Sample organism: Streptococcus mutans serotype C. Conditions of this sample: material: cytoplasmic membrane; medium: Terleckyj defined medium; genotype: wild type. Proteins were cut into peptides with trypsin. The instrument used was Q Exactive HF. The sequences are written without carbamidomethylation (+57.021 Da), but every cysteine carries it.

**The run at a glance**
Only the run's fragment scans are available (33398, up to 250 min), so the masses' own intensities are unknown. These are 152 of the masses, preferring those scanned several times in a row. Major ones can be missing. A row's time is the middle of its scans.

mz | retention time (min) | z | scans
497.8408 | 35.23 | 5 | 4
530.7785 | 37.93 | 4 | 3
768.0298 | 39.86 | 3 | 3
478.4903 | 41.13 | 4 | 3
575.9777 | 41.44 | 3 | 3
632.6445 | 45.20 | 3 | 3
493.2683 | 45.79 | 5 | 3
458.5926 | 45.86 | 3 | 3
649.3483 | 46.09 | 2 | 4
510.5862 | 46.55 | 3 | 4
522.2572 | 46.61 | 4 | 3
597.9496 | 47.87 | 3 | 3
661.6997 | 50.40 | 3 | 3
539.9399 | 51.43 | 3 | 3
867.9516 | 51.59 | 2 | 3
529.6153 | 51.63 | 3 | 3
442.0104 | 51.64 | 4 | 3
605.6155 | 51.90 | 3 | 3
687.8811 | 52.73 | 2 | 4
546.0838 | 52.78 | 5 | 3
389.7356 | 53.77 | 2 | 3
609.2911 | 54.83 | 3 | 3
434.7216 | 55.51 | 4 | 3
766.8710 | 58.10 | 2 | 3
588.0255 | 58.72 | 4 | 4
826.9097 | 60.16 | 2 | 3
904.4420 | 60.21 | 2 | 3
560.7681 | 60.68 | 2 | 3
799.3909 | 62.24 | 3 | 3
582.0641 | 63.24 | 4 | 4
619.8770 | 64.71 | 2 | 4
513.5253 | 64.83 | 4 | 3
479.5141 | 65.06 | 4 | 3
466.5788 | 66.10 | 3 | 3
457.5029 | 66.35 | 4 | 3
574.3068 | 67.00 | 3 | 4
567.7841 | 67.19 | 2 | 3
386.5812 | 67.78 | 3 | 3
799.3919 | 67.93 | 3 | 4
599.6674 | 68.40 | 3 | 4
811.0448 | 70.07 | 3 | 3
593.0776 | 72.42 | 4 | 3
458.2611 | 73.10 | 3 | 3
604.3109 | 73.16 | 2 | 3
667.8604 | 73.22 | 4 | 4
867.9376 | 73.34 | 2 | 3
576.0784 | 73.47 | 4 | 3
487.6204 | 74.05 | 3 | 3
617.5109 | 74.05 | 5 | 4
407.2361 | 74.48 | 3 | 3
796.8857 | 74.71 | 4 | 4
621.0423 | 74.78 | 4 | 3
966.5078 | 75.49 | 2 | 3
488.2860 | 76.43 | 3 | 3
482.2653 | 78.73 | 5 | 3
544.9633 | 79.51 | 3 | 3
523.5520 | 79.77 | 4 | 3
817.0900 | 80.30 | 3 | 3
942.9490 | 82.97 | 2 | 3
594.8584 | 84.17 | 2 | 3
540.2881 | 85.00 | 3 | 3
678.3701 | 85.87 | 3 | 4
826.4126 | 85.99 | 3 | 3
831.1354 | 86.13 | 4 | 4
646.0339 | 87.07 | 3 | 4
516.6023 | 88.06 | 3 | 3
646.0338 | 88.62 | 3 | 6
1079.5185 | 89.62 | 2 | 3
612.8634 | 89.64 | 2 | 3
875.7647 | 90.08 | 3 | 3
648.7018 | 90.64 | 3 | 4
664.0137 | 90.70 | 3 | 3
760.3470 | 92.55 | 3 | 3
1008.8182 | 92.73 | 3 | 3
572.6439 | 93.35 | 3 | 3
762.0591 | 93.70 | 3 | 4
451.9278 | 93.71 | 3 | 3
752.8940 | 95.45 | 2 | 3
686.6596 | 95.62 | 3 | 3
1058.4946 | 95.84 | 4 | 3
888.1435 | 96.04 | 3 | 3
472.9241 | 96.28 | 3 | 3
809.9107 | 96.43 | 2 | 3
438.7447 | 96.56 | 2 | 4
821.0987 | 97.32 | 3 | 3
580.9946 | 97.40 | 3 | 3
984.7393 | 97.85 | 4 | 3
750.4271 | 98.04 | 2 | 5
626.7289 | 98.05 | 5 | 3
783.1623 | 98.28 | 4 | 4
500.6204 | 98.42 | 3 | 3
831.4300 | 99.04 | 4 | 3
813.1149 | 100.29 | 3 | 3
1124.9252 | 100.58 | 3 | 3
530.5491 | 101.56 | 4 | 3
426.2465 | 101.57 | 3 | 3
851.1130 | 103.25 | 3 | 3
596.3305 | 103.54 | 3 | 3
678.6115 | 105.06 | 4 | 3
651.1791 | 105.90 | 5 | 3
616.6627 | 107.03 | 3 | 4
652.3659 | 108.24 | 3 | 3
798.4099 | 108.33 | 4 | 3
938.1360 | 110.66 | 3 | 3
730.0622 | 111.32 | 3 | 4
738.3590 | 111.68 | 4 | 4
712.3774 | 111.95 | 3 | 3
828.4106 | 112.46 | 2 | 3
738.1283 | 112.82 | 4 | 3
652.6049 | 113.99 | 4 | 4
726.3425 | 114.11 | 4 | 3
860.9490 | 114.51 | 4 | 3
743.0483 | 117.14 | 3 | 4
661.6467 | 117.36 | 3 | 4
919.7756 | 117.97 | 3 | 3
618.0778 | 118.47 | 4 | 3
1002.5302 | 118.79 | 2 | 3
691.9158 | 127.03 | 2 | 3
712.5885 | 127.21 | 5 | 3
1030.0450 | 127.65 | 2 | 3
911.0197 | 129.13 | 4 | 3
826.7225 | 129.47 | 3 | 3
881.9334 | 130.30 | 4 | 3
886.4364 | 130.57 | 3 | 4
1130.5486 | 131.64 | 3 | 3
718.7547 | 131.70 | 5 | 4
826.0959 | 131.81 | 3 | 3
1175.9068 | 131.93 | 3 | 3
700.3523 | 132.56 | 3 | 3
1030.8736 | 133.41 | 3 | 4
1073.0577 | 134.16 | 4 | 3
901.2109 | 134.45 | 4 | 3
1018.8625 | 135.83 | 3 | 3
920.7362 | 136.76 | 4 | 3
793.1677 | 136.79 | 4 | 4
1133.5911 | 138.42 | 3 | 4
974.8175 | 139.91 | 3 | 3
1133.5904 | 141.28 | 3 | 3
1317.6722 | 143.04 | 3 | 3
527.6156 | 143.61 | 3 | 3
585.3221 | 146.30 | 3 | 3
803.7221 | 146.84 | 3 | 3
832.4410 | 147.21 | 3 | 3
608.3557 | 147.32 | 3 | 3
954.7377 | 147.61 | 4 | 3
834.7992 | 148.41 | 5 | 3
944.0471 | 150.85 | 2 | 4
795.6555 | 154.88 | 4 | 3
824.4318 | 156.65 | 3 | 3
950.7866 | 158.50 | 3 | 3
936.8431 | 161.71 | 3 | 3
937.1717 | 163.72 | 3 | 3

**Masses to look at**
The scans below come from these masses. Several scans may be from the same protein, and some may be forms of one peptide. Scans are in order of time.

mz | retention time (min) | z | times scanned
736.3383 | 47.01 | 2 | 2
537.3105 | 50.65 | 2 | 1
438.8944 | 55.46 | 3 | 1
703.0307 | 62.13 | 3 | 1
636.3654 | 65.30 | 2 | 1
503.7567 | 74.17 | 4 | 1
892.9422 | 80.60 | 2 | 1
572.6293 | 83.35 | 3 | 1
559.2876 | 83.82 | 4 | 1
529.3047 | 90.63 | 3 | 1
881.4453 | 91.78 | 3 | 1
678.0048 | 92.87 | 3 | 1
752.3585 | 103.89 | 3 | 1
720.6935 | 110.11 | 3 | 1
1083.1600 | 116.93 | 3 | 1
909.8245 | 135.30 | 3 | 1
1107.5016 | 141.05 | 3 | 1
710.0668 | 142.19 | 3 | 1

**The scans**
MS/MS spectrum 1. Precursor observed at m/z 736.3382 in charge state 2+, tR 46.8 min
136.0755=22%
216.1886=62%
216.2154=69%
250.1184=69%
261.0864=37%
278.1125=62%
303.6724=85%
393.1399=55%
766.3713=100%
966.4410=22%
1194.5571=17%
Assignment: NYDIAEPSNYTGK [probable]
Matched peaks: 136.0755 [imm. Y] | 250.1184 [a2+] | 261.0864 [b2-NH3+] | 278.1125 [b2+] | 393.1399 [b3+] | 766.3713 [y7+] | 966.4410 [y9+] | 1194.5571 [y11+]

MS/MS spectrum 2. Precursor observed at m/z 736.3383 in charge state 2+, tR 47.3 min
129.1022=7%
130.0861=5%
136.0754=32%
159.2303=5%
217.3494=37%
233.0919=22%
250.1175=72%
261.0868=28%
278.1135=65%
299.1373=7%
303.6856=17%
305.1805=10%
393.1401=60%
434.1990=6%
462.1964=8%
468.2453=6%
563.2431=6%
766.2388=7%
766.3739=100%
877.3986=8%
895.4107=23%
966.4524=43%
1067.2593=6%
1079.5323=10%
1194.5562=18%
Same precursor as scan 1. Shared peaks include that scan's b2+, b3+, y7+, y9+ and y11+.
Assignment: NYDIAEPSNYTGK [secure]
Matched peaks: 129.1022 [y1-H2O+] | 130.0861 [y1-NH3+] | 136.0754 [imm. Y] | 250.1175 [a2+] | 261.0868 [b2-NH3+] | 278.1135 [b2+] | 299.1373 [int(PSN)] | 305.1805 [y3+] | 393.1401 [b3+] | 462.1964 [int(PSNY)] | 468.2453 [y4+] | 563.2431 [int(PSNYT)] | 766.3739 [y7+] | 877.3986 [y8-H2O+] | 895.4107 [y8+] | 966.4524 [y9+] | 1079.5323 [y10+] | 1194.5562 [y11+]

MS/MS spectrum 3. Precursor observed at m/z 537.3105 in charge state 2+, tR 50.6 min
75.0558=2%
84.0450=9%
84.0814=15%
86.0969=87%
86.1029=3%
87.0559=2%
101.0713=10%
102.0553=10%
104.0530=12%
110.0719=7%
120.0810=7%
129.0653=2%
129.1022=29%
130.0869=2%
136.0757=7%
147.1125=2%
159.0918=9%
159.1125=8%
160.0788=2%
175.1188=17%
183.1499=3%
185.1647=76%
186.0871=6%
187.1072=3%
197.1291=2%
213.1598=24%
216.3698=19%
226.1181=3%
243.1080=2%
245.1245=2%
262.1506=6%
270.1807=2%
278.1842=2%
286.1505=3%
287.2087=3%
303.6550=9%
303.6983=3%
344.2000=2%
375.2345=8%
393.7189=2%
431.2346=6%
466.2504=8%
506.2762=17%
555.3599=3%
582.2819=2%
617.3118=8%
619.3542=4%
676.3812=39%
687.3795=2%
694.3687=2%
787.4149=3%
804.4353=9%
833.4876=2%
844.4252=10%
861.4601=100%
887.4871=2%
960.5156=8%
Assignment: LVGQGIMLSR [secure]
Matched peaks: 84.0450 [imm. Q-NH3] | 86.0969 [imm. L/I] | 101.0713 [imm. Q] | 104.0530 [imm. M] | 175.1188 [y1+] | 185.1647 [a2+] | 186.0871 [int(GQ)] | 213.1598 [b2+] | 243.1080 [int(GQG)] | 245.1245 [y2-NH3+] | 262.1506 [y2+] | 270.1807 [b3+] | 375.2345 [y3+] | 393.7189 [y7-H2O++] | 431.2346 [y8++] | 506.2762 [y4+] | 619.3542 [y5+] | 676.3812 [y6+] | 787.4149 [y7-NH3+] | 804.4353 [y7+] | 844.4252 [y8-NH3+] | 861.4601 [y8+]

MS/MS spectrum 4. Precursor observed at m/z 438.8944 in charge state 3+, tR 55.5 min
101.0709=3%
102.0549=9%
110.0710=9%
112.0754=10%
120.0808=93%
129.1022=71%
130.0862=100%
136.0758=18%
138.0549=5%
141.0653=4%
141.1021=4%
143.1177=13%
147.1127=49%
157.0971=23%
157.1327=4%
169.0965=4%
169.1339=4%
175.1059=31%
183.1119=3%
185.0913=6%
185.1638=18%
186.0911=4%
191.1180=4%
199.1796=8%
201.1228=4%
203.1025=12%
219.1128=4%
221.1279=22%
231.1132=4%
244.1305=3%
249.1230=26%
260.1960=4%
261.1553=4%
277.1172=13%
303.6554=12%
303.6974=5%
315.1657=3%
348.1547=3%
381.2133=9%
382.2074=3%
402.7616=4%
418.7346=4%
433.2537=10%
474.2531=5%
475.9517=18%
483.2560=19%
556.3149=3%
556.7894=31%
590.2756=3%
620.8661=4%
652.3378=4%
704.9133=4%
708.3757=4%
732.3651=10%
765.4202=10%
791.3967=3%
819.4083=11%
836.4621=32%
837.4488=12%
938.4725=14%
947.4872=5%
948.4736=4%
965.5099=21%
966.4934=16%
Assignment: TTFEAIRDSFK [secure]
Matched peaks: 102.0549 [imm. E] | 120.0808 [imm. F] | 129.1022 [y1-H2O+] | 130.0862 [y1-NH3+] | 147.1127 [y1+] | 175.1059 [a2+] | 185.0913 [b2-H2O+] | 203.1025 [b2+] | 221.1279 [int(TF-CO)] | 231.1132 [int(TF-H2O)] | 249.1230 [int(TF)] | 277.1172 [int(FE)] | 348.1547 [int(FEA)] | 381.2133 [y3+] | 418.7346 [y7++] | 474.2531 [y8-H2O++] | 483.2560 [y8++] | 556.7894 [y9++] | 652.3378 [y5+] | 765.4202 [y6+] | 836.4621 [y7+] | 947.4872 [y8-H2O+] | 948.4736 [y8-NH3+] | 965.5099 [y8+]

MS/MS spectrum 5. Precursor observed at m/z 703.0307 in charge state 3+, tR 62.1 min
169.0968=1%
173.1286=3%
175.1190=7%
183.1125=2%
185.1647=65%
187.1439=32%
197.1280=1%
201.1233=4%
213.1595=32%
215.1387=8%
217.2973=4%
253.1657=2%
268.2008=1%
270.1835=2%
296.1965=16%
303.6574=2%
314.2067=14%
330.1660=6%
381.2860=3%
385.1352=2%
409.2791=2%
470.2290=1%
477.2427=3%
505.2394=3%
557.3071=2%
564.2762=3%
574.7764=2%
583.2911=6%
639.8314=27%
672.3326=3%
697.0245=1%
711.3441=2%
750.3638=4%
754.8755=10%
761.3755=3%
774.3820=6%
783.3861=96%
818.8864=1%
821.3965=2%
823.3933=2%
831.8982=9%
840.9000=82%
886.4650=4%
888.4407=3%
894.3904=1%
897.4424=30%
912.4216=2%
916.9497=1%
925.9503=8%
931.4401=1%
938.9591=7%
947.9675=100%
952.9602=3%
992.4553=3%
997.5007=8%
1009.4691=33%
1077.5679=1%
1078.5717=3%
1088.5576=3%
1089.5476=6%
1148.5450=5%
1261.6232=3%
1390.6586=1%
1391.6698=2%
Assignment: LVTLDGTEIRPGGSFSGGTSR [secure]
Matched peaks: 173.1286 [int(VT-CO)] | 175.1190 [y1+] | 183.1125 [int(VT-H2O)] | 185.1647 [a2+] | 187.1439 [int(TL-CO)] | 197.1280 [int(TL-H2O)] | 201.1233 [int(VT)] | 213.1595 [b2+] | 215.1387 [int(TL)] | 296.1965 [b3-H2O+] | 314.2067 [b3+] | 330.1660 [int(TLD)] | 409.2791 [b4-H2O+] | 477.2427 [y5+] | 505.2394 [y11++] | 564.2762 [y6+] | 574.7764 [y12-NH3++] | 583.2911 [y12++] | 639.8314 [y13++] | 697.0245 [parent-H2O+++] | 711.3441 [y7+] | 754.8755 [y15++] | 774.3820 [y16-H2O++] | 783.3861 [y16++] | 831.8982 [y17-H2O++] | 840.9000 [y17++] | 888.4407 [y18-H2O++] | 897.4424 [y18++] | 912.4216 [y10+] | 938.9591 [y19-H2O++] | 947.9675 [y19++] | 997.5007 [y20++] | 1009.4691 [y11+] | 1148.5450 [y12-NH3+] | 1261.6232 [y13-NH3+] | 1390.6586 [y14-NH3+]

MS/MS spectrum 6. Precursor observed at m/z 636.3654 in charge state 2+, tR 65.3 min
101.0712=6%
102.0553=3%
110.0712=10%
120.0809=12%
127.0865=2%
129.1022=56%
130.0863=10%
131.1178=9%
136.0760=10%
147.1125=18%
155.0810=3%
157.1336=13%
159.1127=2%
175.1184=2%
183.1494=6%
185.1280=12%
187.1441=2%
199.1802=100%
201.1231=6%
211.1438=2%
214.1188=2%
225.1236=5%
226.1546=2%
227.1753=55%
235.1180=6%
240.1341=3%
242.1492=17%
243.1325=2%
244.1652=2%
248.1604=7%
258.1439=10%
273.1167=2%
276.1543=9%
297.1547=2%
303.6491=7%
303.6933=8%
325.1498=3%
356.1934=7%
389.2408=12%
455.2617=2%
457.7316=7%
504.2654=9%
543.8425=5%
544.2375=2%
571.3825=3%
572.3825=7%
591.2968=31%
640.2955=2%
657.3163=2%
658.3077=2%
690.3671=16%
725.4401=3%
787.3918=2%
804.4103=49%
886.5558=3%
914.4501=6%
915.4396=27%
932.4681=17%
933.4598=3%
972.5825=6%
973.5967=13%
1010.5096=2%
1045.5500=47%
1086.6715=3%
Assignment: LILQNVSDLEK [secure]
Matched peaks: 101.0712 [imm. Q] | 102.0553 [imm. E] | 129.1022 [y1-H2O+] | 130.0863 [y1-NH3+] | 147.1125 [y1+] | 199.1802 [a2+] | 214.1188 [int(NV)] | 225.1236 [int(LE-H2O)] | 227.1753 [b2+] | 242.1492 [int(LQ)] | 243.1325 [int(LE)] | 258.1439 [y2-H2O+] | 276.1543 [y2+] | 356.1934 [int(LQN)] | 389.2408 [y3+] | 455.2617 [int(LQNV)] | 457.7316 [y8-H2O++] | 504.2654 [y4+] | 591.2968 [y5+] | 690.3671 [y6+] | 804.4103 [y7+] | 914.4501 [y8-H2O+] | 915.4396 [y8-NH3+] | 932.4681 [y8+] | 1045.5500 [y9+]

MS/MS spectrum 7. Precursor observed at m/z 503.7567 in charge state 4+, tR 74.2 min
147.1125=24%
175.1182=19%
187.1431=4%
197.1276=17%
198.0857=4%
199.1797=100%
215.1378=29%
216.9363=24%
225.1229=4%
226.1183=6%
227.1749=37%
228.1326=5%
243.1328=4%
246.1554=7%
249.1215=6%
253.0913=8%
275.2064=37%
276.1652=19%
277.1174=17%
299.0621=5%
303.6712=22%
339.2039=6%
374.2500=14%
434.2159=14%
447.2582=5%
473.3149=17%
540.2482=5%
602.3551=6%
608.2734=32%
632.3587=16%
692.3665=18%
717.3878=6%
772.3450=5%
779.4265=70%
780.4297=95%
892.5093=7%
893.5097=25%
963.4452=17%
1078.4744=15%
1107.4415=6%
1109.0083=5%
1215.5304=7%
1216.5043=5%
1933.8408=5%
Assignment: ELLLNTIHDMDDEVKAR [secure]
Matched peaks: 175.1182 [y1+] | 215.1378 [a2+] | 225.1229 [b2-H2O+] | 243.1328 [b2+] | 246.1554 [y2+] | 374.2500 [y3+] | 473.3149 [y4+] | 602.3551 [y5+] | 608.2734 [y10++] | 717.3878 [y6+] | 963.4452 [y8+] | 1078.4744 [y9+] | 1215.5304 [y10+]

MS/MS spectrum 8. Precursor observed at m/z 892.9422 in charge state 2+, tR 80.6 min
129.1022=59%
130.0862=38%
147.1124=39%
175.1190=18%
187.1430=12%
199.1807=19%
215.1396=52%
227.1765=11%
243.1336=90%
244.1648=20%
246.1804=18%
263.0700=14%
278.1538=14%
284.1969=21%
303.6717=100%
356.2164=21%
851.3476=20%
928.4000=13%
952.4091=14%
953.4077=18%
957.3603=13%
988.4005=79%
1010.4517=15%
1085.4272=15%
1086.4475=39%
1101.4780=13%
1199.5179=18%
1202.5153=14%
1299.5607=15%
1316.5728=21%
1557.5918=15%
Relative to scan 7, the neutral mass is about 227.13 Da lighter. Shared peaks include scan 7's b2+. Moved by the same mass: that scan's y4+ to 246.1804 (y2+ here), y9+ to 851.3476 (y7+ here), y10+ to 988.4005 (y8+ here).
Assignment: ELLLNTIHDMDDEVK [secure]
Matched peaks: 129.1022 [y1-H2O+] | 130.0862 [y1-NH3+] | 147.1124 [y1+] | 199.1807 [int(LL-CO)] | 215.1396 [a2+] | 227.1765 [int(LL)] | 243.1336 [b2+] | 246.1804 [y2+] | 356.2164 [b3+] | 851.3476 [y7+] | 988.4005 [y8+] | 1101.4780 [y9+] | 1316.5728 [y11+]

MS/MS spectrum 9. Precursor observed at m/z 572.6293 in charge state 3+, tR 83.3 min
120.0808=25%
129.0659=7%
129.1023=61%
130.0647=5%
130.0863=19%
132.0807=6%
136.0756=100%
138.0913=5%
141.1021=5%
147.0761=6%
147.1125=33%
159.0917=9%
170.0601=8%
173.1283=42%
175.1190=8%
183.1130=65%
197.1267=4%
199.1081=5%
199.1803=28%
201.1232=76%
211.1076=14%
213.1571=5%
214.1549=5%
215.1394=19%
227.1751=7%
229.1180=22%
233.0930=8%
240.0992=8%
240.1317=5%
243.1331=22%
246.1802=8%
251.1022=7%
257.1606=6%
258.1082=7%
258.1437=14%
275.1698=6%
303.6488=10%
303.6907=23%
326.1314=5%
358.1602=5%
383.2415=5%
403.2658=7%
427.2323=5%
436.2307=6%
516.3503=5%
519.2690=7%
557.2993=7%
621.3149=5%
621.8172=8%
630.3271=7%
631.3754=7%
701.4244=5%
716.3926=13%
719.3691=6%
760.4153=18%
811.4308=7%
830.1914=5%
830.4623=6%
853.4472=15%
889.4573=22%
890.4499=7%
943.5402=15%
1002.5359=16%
Assignment: EVDLEQLEEDLKQK [secure]
Matched peaks: 129.1023 [y1-H2O+] | 130.0863 [y1-NH3+] | 138.0913 [y2++] | 147.1125 [y1+] | 201.1232 [a2+] | 211.1076 [b2-H2O+] | 229.1180 [b2+] | 257.1606 [y2-H2O+] | 258.1437 [y2-NH3+] | 275.1698 [y2+] | 326.1314 [b3-H2O+] | 358.1602 [int(DLE)] | 403.2658 [y3+] | 436.2307 [y7-H2O++] | 516.3503 [y4+] | 557.2993 [y9-NH3++] | 621.3149 [y10-H2O++] | 621.8172 [y10-NH3++] | 630.3271 [y10++] | 631.3754 [y5+] | 760.4153 [y6+] | 889.4573 [y7+] | 1002.5359 [y8+]

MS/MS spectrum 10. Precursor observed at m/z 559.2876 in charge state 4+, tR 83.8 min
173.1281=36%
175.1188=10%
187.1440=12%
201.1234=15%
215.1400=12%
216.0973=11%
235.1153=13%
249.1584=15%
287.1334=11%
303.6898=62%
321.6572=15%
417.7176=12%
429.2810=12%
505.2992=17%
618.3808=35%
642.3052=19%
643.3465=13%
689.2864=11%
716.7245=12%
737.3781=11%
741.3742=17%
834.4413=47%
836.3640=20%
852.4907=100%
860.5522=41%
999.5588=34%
Assignment: MDKAENFIASQFPHISLSAK [probable]
Matched peaks: 201.1234 [y2-NH3+] | 287.1334 [int(ASQ)] | 505.2992 [y5+] | 618.3808 [y6+] | 643.3465 [y12++] | 689.2864 [b6+] | 836.3640 [b7+] | 852.4907 [y8+] | 999.5588 [y9+]

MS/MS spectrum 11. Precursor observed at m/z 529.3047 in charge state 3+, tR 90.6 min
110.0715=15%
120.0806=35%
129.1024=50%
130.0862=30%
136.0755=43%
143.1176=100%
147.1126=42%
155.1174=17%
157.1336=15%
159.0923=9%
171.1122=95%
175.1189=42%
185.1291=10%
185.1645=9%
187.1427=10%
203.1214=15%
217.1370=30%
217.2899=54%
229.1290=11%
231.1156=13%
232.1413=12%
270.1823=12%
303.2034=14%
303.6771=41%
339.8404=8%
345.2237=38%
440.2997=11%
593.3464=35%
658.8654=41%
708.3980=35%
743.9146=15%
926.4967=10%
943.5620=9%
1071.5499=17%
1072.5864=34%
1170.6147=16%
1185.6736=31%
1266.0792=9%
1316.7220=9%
Assignment: VAVMLEELRELGVK [secure]
Matched peaks: 129.1024 [y1-H2O+] | 130.0862 [y1-NH3+] | 143.1176 [a2+] | 147.1126 [y1+] | 171.1122 [b2+] | 203.1214 [int(VM-CO)] | 231.1156 [int(VM)] | 270.1823 [b3+] | 303.2034 [y3+] | 593.3464 [y10++] | 658.8654 [y11++] | 708.3980 [y12++] | 743.9146 [y13++] | 943.5620 [y8+] | 1072.5864 [y9+] | 1170.6147 [b10+] | 1185.6736 [y10+] | 1316.7220 [y11+]

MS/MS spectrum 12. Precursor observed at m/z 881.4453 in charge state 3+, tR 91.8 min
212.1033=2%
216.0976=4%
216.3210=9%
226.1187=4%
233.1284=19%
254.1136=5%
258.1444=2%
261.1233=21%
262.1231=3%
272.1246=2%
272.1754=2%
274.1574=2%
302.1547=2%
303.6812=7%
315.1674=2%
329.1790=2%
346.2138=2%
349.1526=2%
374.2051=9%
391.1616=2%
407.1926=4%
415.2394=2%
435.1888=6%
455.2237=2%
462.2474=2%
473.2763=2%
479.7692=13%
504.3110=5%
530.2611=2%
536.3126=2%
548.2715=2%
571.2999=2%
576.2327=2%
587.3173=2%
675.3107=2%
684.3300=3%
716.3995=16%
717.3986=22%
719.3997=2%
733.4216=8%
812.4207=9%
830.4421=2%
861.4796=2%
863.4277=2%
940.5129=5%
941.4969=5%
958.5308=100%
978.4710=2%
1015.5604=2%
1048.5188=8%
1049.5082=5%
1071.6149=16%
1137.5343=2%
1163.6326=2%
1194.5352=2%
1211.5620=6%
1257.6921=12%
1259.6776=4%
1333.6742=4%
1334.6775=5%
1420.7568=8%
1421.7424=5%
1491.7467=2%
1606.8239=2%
Assignment: SSPYIVNFENAYWIPQTQTQKK [secure]
Matched peaks: 226.1187 [int(PQ)] | 233.1284 [int(PY-CO)] | 254.1136 [b3-H2O+] | 261.1233 [int(PY)] | 272.1246 [b3+] | 349.1526 [int(NAY)] | 374.2051 [int(PYI)] | 391.1616 [int(NFE)] | 407.1926 [a4+] | 435.1888 [b4+] | 455.2237 [int(PQTQ)] | 473.2763 [int(PYIV)] | 479.7692 [y8++] | 504.3110 [y4+] | 530.2611 [b5-H2O+] | 536.3126 [y9++] | 548.2715 [b5+] | 587.3173 [int(PYIVN)] | 684.3300 [int(PQTQTQ)] | 716.3995 [y6-NH3+] | 733.4216 [y6+] | 861.4796 [y7+] | 940.5129 [y8-H2O+] | 958.5308 [y8+] | 1071.6149 [y9+] | 1257.6921 [y10+] | 1420.7568 [y11+]

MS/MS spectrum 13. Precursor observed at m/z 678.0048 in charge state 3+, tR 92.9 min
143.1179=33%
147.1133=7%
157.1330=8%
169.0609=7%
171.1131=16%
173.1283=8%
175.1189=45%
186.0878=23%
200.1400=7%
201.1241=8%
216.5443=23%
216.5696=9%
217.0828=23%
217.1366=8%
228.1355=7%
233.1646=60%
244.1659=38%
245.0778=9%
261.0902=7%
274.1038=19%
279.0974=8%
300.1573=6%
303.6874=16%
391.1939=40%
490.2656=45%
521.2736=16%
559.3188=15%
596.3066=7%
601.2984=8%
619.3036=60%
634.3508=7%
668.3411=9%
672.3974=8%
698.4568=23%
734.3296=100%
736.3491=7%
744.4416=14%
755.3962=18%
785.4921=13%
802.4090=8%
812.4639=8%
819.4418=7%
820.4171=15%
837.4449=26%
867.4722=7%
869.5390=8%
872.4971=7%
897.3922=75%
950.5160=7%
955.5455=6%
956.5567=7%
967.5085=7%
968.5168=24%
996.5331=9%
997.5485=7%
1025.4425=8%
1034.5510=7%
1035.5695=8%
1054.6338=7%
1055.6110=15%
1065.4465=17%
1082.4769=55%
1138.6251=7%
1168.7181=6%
Assignment: GLGPVNLDAIGQYDEVSER [secure]
Matched peaks: 143.1179 [a2+] | 171.1131 [b2+] | 175.1189 [y1+] | 186.0878 [int(GQ)] | 200.1400 [a3+] | 217.0828 [int(SE)] | 228.1355 [b3+] | 245.0778 [int(DE)] | 279.0974 [int(YD)] | 300.1573 [int(LDA)] | 391.1939 [y3+] | 490.2656 [y4+] | 521.2736 [b6-NH3+] | 601.2984 [y5-H2O+] | 619.3036 [y5+] | 634.3508 [b7-NH3+] | 734.3296 [y6+] | 819.4418 [b9-H2O+] | 820.4171 [b9-NH3+] | 837.4449 [b9+] | 897.3922 [y7+] | 950.5160 [b10+] | 1025.4425 [y8+] | 1065.4465 [y9-NH3+] | 1082.4769 [y9+]

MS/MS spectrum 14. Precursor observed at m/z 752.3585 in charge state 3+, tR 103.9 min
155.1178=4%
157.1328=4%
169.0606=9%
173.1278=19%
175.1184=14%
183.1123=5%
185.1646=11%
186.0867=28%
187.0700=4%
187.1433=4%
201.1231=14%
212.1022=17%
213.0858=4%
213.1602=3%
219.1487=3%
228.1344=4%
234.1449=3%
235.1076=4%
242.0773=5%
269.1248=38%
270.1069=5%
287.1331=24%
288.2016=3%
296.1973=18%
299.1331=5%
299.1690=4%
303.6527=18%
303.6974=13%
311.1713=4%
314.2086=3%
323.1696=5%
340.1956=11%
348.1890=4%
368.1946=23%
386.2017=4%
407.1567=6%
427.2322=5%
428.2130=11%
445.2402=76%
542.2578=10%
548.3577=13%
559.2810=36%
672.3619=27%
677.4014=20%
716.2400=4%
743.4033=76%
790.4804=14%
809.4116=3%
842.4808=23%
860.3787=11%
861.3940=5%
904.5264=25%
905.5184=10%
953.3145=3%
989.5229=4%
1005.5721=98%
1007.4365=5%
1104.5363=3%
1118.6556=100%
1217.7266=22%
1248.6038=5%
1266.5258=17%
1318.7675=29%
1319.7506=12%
Assignment: ISIMDGDQFGSDFVAINPNSK [secure]
Matched peaks: 173.1278 [a2+] | 183.1123 [b2-H2O+] | 201.1231 [b2+] | 234.1449 [y2+] | 296.1973 [b3-H2O+] | 299.1331 [int(PNS)] | 299.1690 [int(AIN)] | 314.2086 [b3+] | 348.1890 [y3+] | 407.1567 [int(FGSD)] | 427.2322 [b4-H2O+] | 428.2130 [y4-NH3+] | 445.2402 [b4+] | 542.2578 [b5-H2O+] | 559.2810 [y5+] | 672.3619 [y6+] | 743.4033 [y7+] | 842.4808 [y8+] | 860.3787 [b8+] | 989.5229 [y9+] | 1007.4365 [b9+] | 1248.6038 [y12+] | 1266.5258 [b12+]
Probably mixed in: GQTVITNIEFILR (2+), giving 175.1184 [y1+] | 186.0867 [b2+] | 287.1331 [b3+] | 288.2016 [y2+] | 386.2017 [b4+] | 790.4804 [y6+] | 904.5264 [y7+] | 1005.5721 [y8+] | 1118.6556 [y9+] | 1217.7266 [y10+] | 1318.7675 [y11+]

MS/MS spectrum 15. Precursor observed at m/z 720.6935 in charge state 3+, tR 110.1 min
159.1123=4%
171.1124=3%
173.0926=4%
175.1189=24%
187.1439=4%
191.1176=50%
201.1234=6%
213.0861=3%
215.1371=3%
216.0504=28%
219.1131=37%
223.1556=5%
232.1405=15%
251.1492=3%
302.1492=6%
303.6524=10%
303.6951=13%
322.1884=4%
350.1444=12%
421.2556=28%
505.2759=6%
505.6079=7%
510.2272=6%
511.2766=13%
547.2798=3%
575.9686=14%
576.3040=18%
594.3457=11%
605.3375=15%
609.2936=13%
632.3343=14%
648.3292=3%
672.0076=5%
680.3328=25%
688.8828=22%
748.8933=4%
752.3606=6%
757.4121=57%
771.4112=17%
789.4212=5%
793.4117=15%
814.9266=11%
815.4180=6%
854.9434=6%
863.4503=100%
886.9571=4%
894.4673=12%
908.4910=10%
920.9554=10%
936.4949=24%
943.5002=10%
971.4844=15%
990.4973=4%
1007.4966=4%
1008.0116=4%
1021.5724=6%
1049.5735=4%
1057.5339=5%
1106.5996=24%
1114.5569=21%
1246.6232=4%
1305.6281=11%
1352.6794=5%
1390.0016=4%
Assignment: FATDPDHIIESLREDFVR [secure]
Matched peaks: 173.0926 [int(AT)] | 175.1189 [y1+] | 191.1176 [a2+] | 201.1234 [int(SL)] | 213.0861 [int(DP)] | 219.1131 [b2+] | 223.1556 [int(HI-CO)] | 251.1492 [int(HI)] | 302.1492 [b3-H2O+] | 350.1444 [int(PDH)] | 421.2556 [y3+] | 511.2766 [y8++] | 632.3343 [y10++] | 688.8828 [y11++] | 748.8933 [y12-NH3++] | 757.4121 [y12++] | 814.9266 [y13++] | 854.9434 [y14-NH3++] | 863.4503 [y14++] | 920.9554 [y15++] | 971.4844 [y16++]

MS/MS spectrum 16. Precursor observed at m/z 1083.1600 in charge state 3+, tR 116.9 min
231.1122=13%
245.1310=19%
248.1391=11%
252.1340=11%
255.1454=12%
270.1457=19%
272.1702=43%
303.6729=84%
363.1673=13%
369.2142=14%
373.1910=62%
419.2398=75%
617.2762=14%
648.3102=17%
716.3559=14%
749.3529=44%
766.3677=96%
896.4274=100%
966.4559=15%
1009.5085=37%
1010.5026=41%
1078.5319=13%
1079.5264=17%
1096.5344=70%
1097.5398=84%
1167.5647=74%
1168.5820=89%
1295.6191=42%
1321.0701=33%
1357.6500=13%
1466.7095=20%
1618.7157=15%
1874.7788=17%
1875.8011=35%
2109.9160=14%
Compared with scan 2, this peptide measures about 1775.80 Da heavier. Recurring here: that scan's y7+, y9+ and y10+.
Assignment: MIQFSPDDFFIYDRN(+0.98)YDIAEPSNYTGK [uncertain]; alternatively MIQFSPDDFFIYDRNYDIAEPSNYTGK as its M+1 isotope [outside chance]
Matched peaks (best match): 245.1310 [b2+] | 363.1673 [int(QFS)] | 373.1910 [b3+] | 749.3529 [y7-NH3+] | 766.3677 [y7+] | 966.4559 [y9+] | 1079.5264 [y10+] | 1321.0701 [y22++] | 1357.6500 [y12+]

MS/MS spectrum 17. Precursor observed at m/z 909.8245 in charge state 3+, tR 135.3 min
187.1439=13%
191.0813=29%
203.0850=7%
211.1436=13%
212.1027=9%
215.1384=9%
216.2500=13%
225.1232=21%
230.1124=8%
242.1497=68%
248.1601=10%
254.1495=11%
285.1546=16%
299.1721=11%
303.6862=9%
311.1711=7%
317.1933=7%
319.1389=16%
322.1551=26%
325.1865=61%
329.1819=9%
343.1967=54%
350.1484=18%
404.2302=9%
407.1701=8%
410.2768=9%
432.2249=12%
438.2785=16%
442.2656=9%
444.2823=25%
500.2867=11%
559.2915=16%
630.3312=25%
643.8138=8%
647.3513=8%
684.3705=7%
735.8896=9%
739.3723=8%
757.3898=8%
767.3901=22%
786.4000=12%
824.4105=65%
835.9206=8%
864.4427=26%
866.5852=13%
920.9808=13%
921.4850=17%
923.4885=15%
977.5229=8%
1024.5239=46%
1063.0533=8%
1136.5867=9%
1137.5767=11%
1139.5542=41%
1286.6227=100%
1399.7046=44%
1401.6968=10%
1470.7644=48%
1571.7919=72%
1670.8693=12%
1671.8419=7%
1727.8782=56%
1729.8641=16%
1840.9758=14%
Assignment: LQTIFGNLLGVTAIFDTVGHANQAAR [secure]
Matched peaks: 187.1439 [int(TI-CO)] | 212.1027 [int(QT-H2O)] | 215.1384 [int(TI)] | 225.1232 [b2-NH3+] | 230.1124 [int(QT)] | 242.1497 [b2+] | 285.1546 [int(GNL)] | 317.1933 [y3+] | 319.1389 [int(FGN)] | 325.1865 [b3-H2O+] | 329.1819 [int(GVTA)] | 343.1967 [b3+] | 432.2249 [int(IFGN)] | 559.2915 [y5+] | 630.3312 [y6+] | 643.8138 [y12++] | 757.3898 [b7-NH3+] | 767.3901 [y7+] | 786.4000 [y15++] | 824.4105 [y8+] | 864.4427 [y17++] | 920.9808 [y18++] | 921.4850 [y18++ M+1] | 923.4885 [y9+] | 977.5229 [y19++] | 1024.5239 [y10+] | 1063.0533 [y21++] | 1136.5867 [y22++] | 1139.5542 [y11+] | 1286.6227 [y12+] | 1399.7046 [y13+] | 1571.7919 [y15+] | 1670.8693 [y16+] | 1727.8782 [y17+] | 1840.9758 [y18+]

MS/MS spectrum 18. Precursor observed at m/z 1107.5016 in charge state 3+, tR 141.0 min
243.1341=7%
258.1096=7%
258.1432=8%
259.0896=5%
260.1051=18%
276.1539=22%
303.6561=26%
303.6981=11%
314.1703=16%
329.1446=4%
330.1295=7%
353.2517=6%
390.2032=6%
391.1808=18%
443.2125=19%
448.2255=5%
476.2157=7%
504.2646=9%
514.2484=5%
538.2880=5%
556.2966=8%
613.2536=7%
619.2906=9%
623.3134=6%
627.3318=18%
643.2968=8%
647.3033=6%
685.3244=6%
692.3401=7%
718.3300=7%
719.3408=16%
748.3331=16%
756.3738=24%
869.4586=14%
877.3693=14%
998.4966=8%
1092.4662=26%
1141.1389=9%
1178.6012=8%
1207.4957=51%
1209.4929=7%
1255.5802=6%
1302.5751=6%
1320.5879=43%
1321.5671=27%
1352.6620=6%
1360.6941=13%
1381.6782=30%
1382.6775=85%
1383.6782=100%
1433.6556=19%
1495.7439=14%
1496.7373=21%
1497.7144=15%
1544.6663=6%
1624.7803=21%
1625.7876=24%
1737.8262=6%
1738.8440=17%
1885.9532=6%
Assignment: LAEELAELEQNEAGMMQLLDSQEEDLDEK [secure]
Matched peaks: 258.1096 [int(EAG)] | 258.1432 [y2-H2O+] | 260.1051 [int(AGM)] | 276.1539 [y2+] | 314.1703 [b3+] | 330.1295 [int(AEE)] | 391.1808 [y3+] | 443.2125 [b4+] | 504.2646 [y4+] | 538.2880 [b5-H2O+] | 556.2966 [b5+] | 619.2906 [y5+] | 627.3318 [b6+] | 748.3331 [y6+] | 756.3738 [b7+] | 869.4586 [b8+] | 877.3693 [y7+] | 998.4966 [b9+] | 1092.4662 [y9+] | 1207.4957 [y10+] | 1302.5751 [y11-H2O+] | 1433.6556 [y12+] | 1497.7144 [b14+]

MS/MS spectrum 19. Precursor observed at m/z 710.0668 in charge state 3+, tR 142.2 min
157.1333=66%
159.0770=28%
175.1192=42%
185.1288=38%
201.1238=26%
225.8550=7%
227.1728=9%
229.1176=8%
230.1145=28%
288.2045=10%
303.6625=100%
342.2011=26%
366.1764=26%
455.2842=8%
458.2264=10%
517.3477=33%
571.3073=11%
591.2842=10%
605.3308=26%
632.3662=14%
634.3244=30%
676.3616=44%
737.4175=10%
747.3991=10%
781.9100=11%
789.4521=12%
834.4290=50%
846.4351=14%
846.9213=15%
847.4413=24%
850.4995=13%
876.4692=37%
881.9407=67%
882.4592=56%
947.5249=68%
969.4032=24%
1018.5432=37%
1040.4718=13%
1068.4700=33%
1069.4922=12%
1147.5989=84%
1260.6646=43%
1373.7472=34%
Assignment: ALTGAIDILIEALSDDTKLR [secure]
Matched peaks: 157.1333 [a2+] | 159.0770 [int(TG)] | 175.1192 [y1+] | 185.1288 [b2+] | 201.1238 [int(LS)] | 229.1176 [int(ID)] | 230.1145 [int(TGA)] | 288.2045 [y2+] | 342.2011 [int(IDI)] | 455.2842 [int(IDIL)] | 517.3477 [y4+] | 632.3662 [y5+] | 737.4175 [b8-H2O+] | 747.3991 [y6+] | 834.4290 [y7+] | 850.4995 [b9-H2O+] | 947.5249 [y8+] | 1018.5432 [y9+] | 1147.5989 [y10+] | 1260.6646 [y11+] | 1373.7472 [y12+]

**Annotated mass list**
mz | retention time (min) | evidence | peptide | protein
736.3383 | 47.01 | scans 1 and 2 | NYDIAEPSNYTGK | DUF4352 domain-containing protein (A0AAX1K3J3)
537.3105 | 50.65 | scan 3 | LVGQGIMLSR | hflX
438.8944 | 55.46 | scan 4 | TTFEAIRDSFK | smc
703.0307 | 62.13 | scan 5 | LVTLDGTEIRPGGSFSGGTSR | smc
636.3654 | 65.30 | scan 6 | LILQNVSDLEK | RNA-binding transcriptional accessory protein (A0AAX1K4J3)
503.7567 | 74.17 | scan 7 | ELLLNTIHDMDDEVKAR | smc
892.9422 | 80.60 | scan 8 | ELLLNTIHDMDDEVK | smc
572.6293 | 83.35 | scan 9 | EVDLEQLEEDLKQK | smc
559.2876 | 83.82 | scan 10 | MDKAENFIASQFPHISLSAK | hflX
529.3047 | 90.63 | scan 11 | VAVMLEELRELGVK | SMU_1296
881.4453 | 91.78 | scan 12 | SSPYIVNFENAYWIPQTQTQKK | DUF4352 domain-containing protein (A0AAX1K3J3)
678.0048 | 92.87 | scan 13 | GLGPVNLDAIGQYDEVSER | smc
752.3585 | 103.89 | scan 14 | ISIMDGDQFGSDFVAINPNSK | SMU_1296
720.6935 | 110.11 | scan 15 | FATDPDHIIESLREDFVR | smc
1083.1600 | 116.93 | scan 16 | MIQFSPDDFFIYDRN(+0.98)YDIAEPSNYTGK (uncertain) | DUF4352 domain-containing protein (A0AAX1K3J3)
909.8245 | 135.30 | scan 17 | LQTIFGNLLGVTAIFDTVGHANQAAR | smc
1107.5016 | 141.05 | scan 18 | LAEELAELEQNEAGMMQLLDSQEEDLDEK | smc
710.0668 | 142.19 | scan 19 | ALTGAIDILIEALSDDTKLR | RNA-binding transcriptional accessory protein (A0AAX1K4J3)

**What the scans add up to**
- Scans 1, 2, 12 and 16: 3 peptides of DUF4352 domain-containing protein (IGS65_002085, A0AAX1K3J3). These scans cover residues 138-164 and 188-209 of its 213 residues.
- Scans 3 and 10: 2 peptides of GTPase HflX (hflX, A0AAX1K311). These scans cover residues 137-146 and 320-339 of its 415 residues.
- Scans 4, 5, 7, 8, 9, 13, 15, 17 and 18: 9 peptides of Chromosome partition protein Smc (smc, Q7ZAL0). These scans cover residues 343-356, 370-387, 613-638, 646-666, 832-860, 976-994, 1010-1026 and 1029-1039 of its 1178 residues.
- Scans 6 and 19: 2 peptides of RNA-binding transcriptional accessory protein (IGS65_004305, A0AAX1K4J3). These scans cover residues 126-136 and 152-171 of its 708 residues.
- Scans 11 and 14: 2 peptides of Uncharacterized GST-like protein SMU_1296 (SMU_1296, Q8DTN7). These scans cover residues 56-69 and 78-98 of its 263 residues.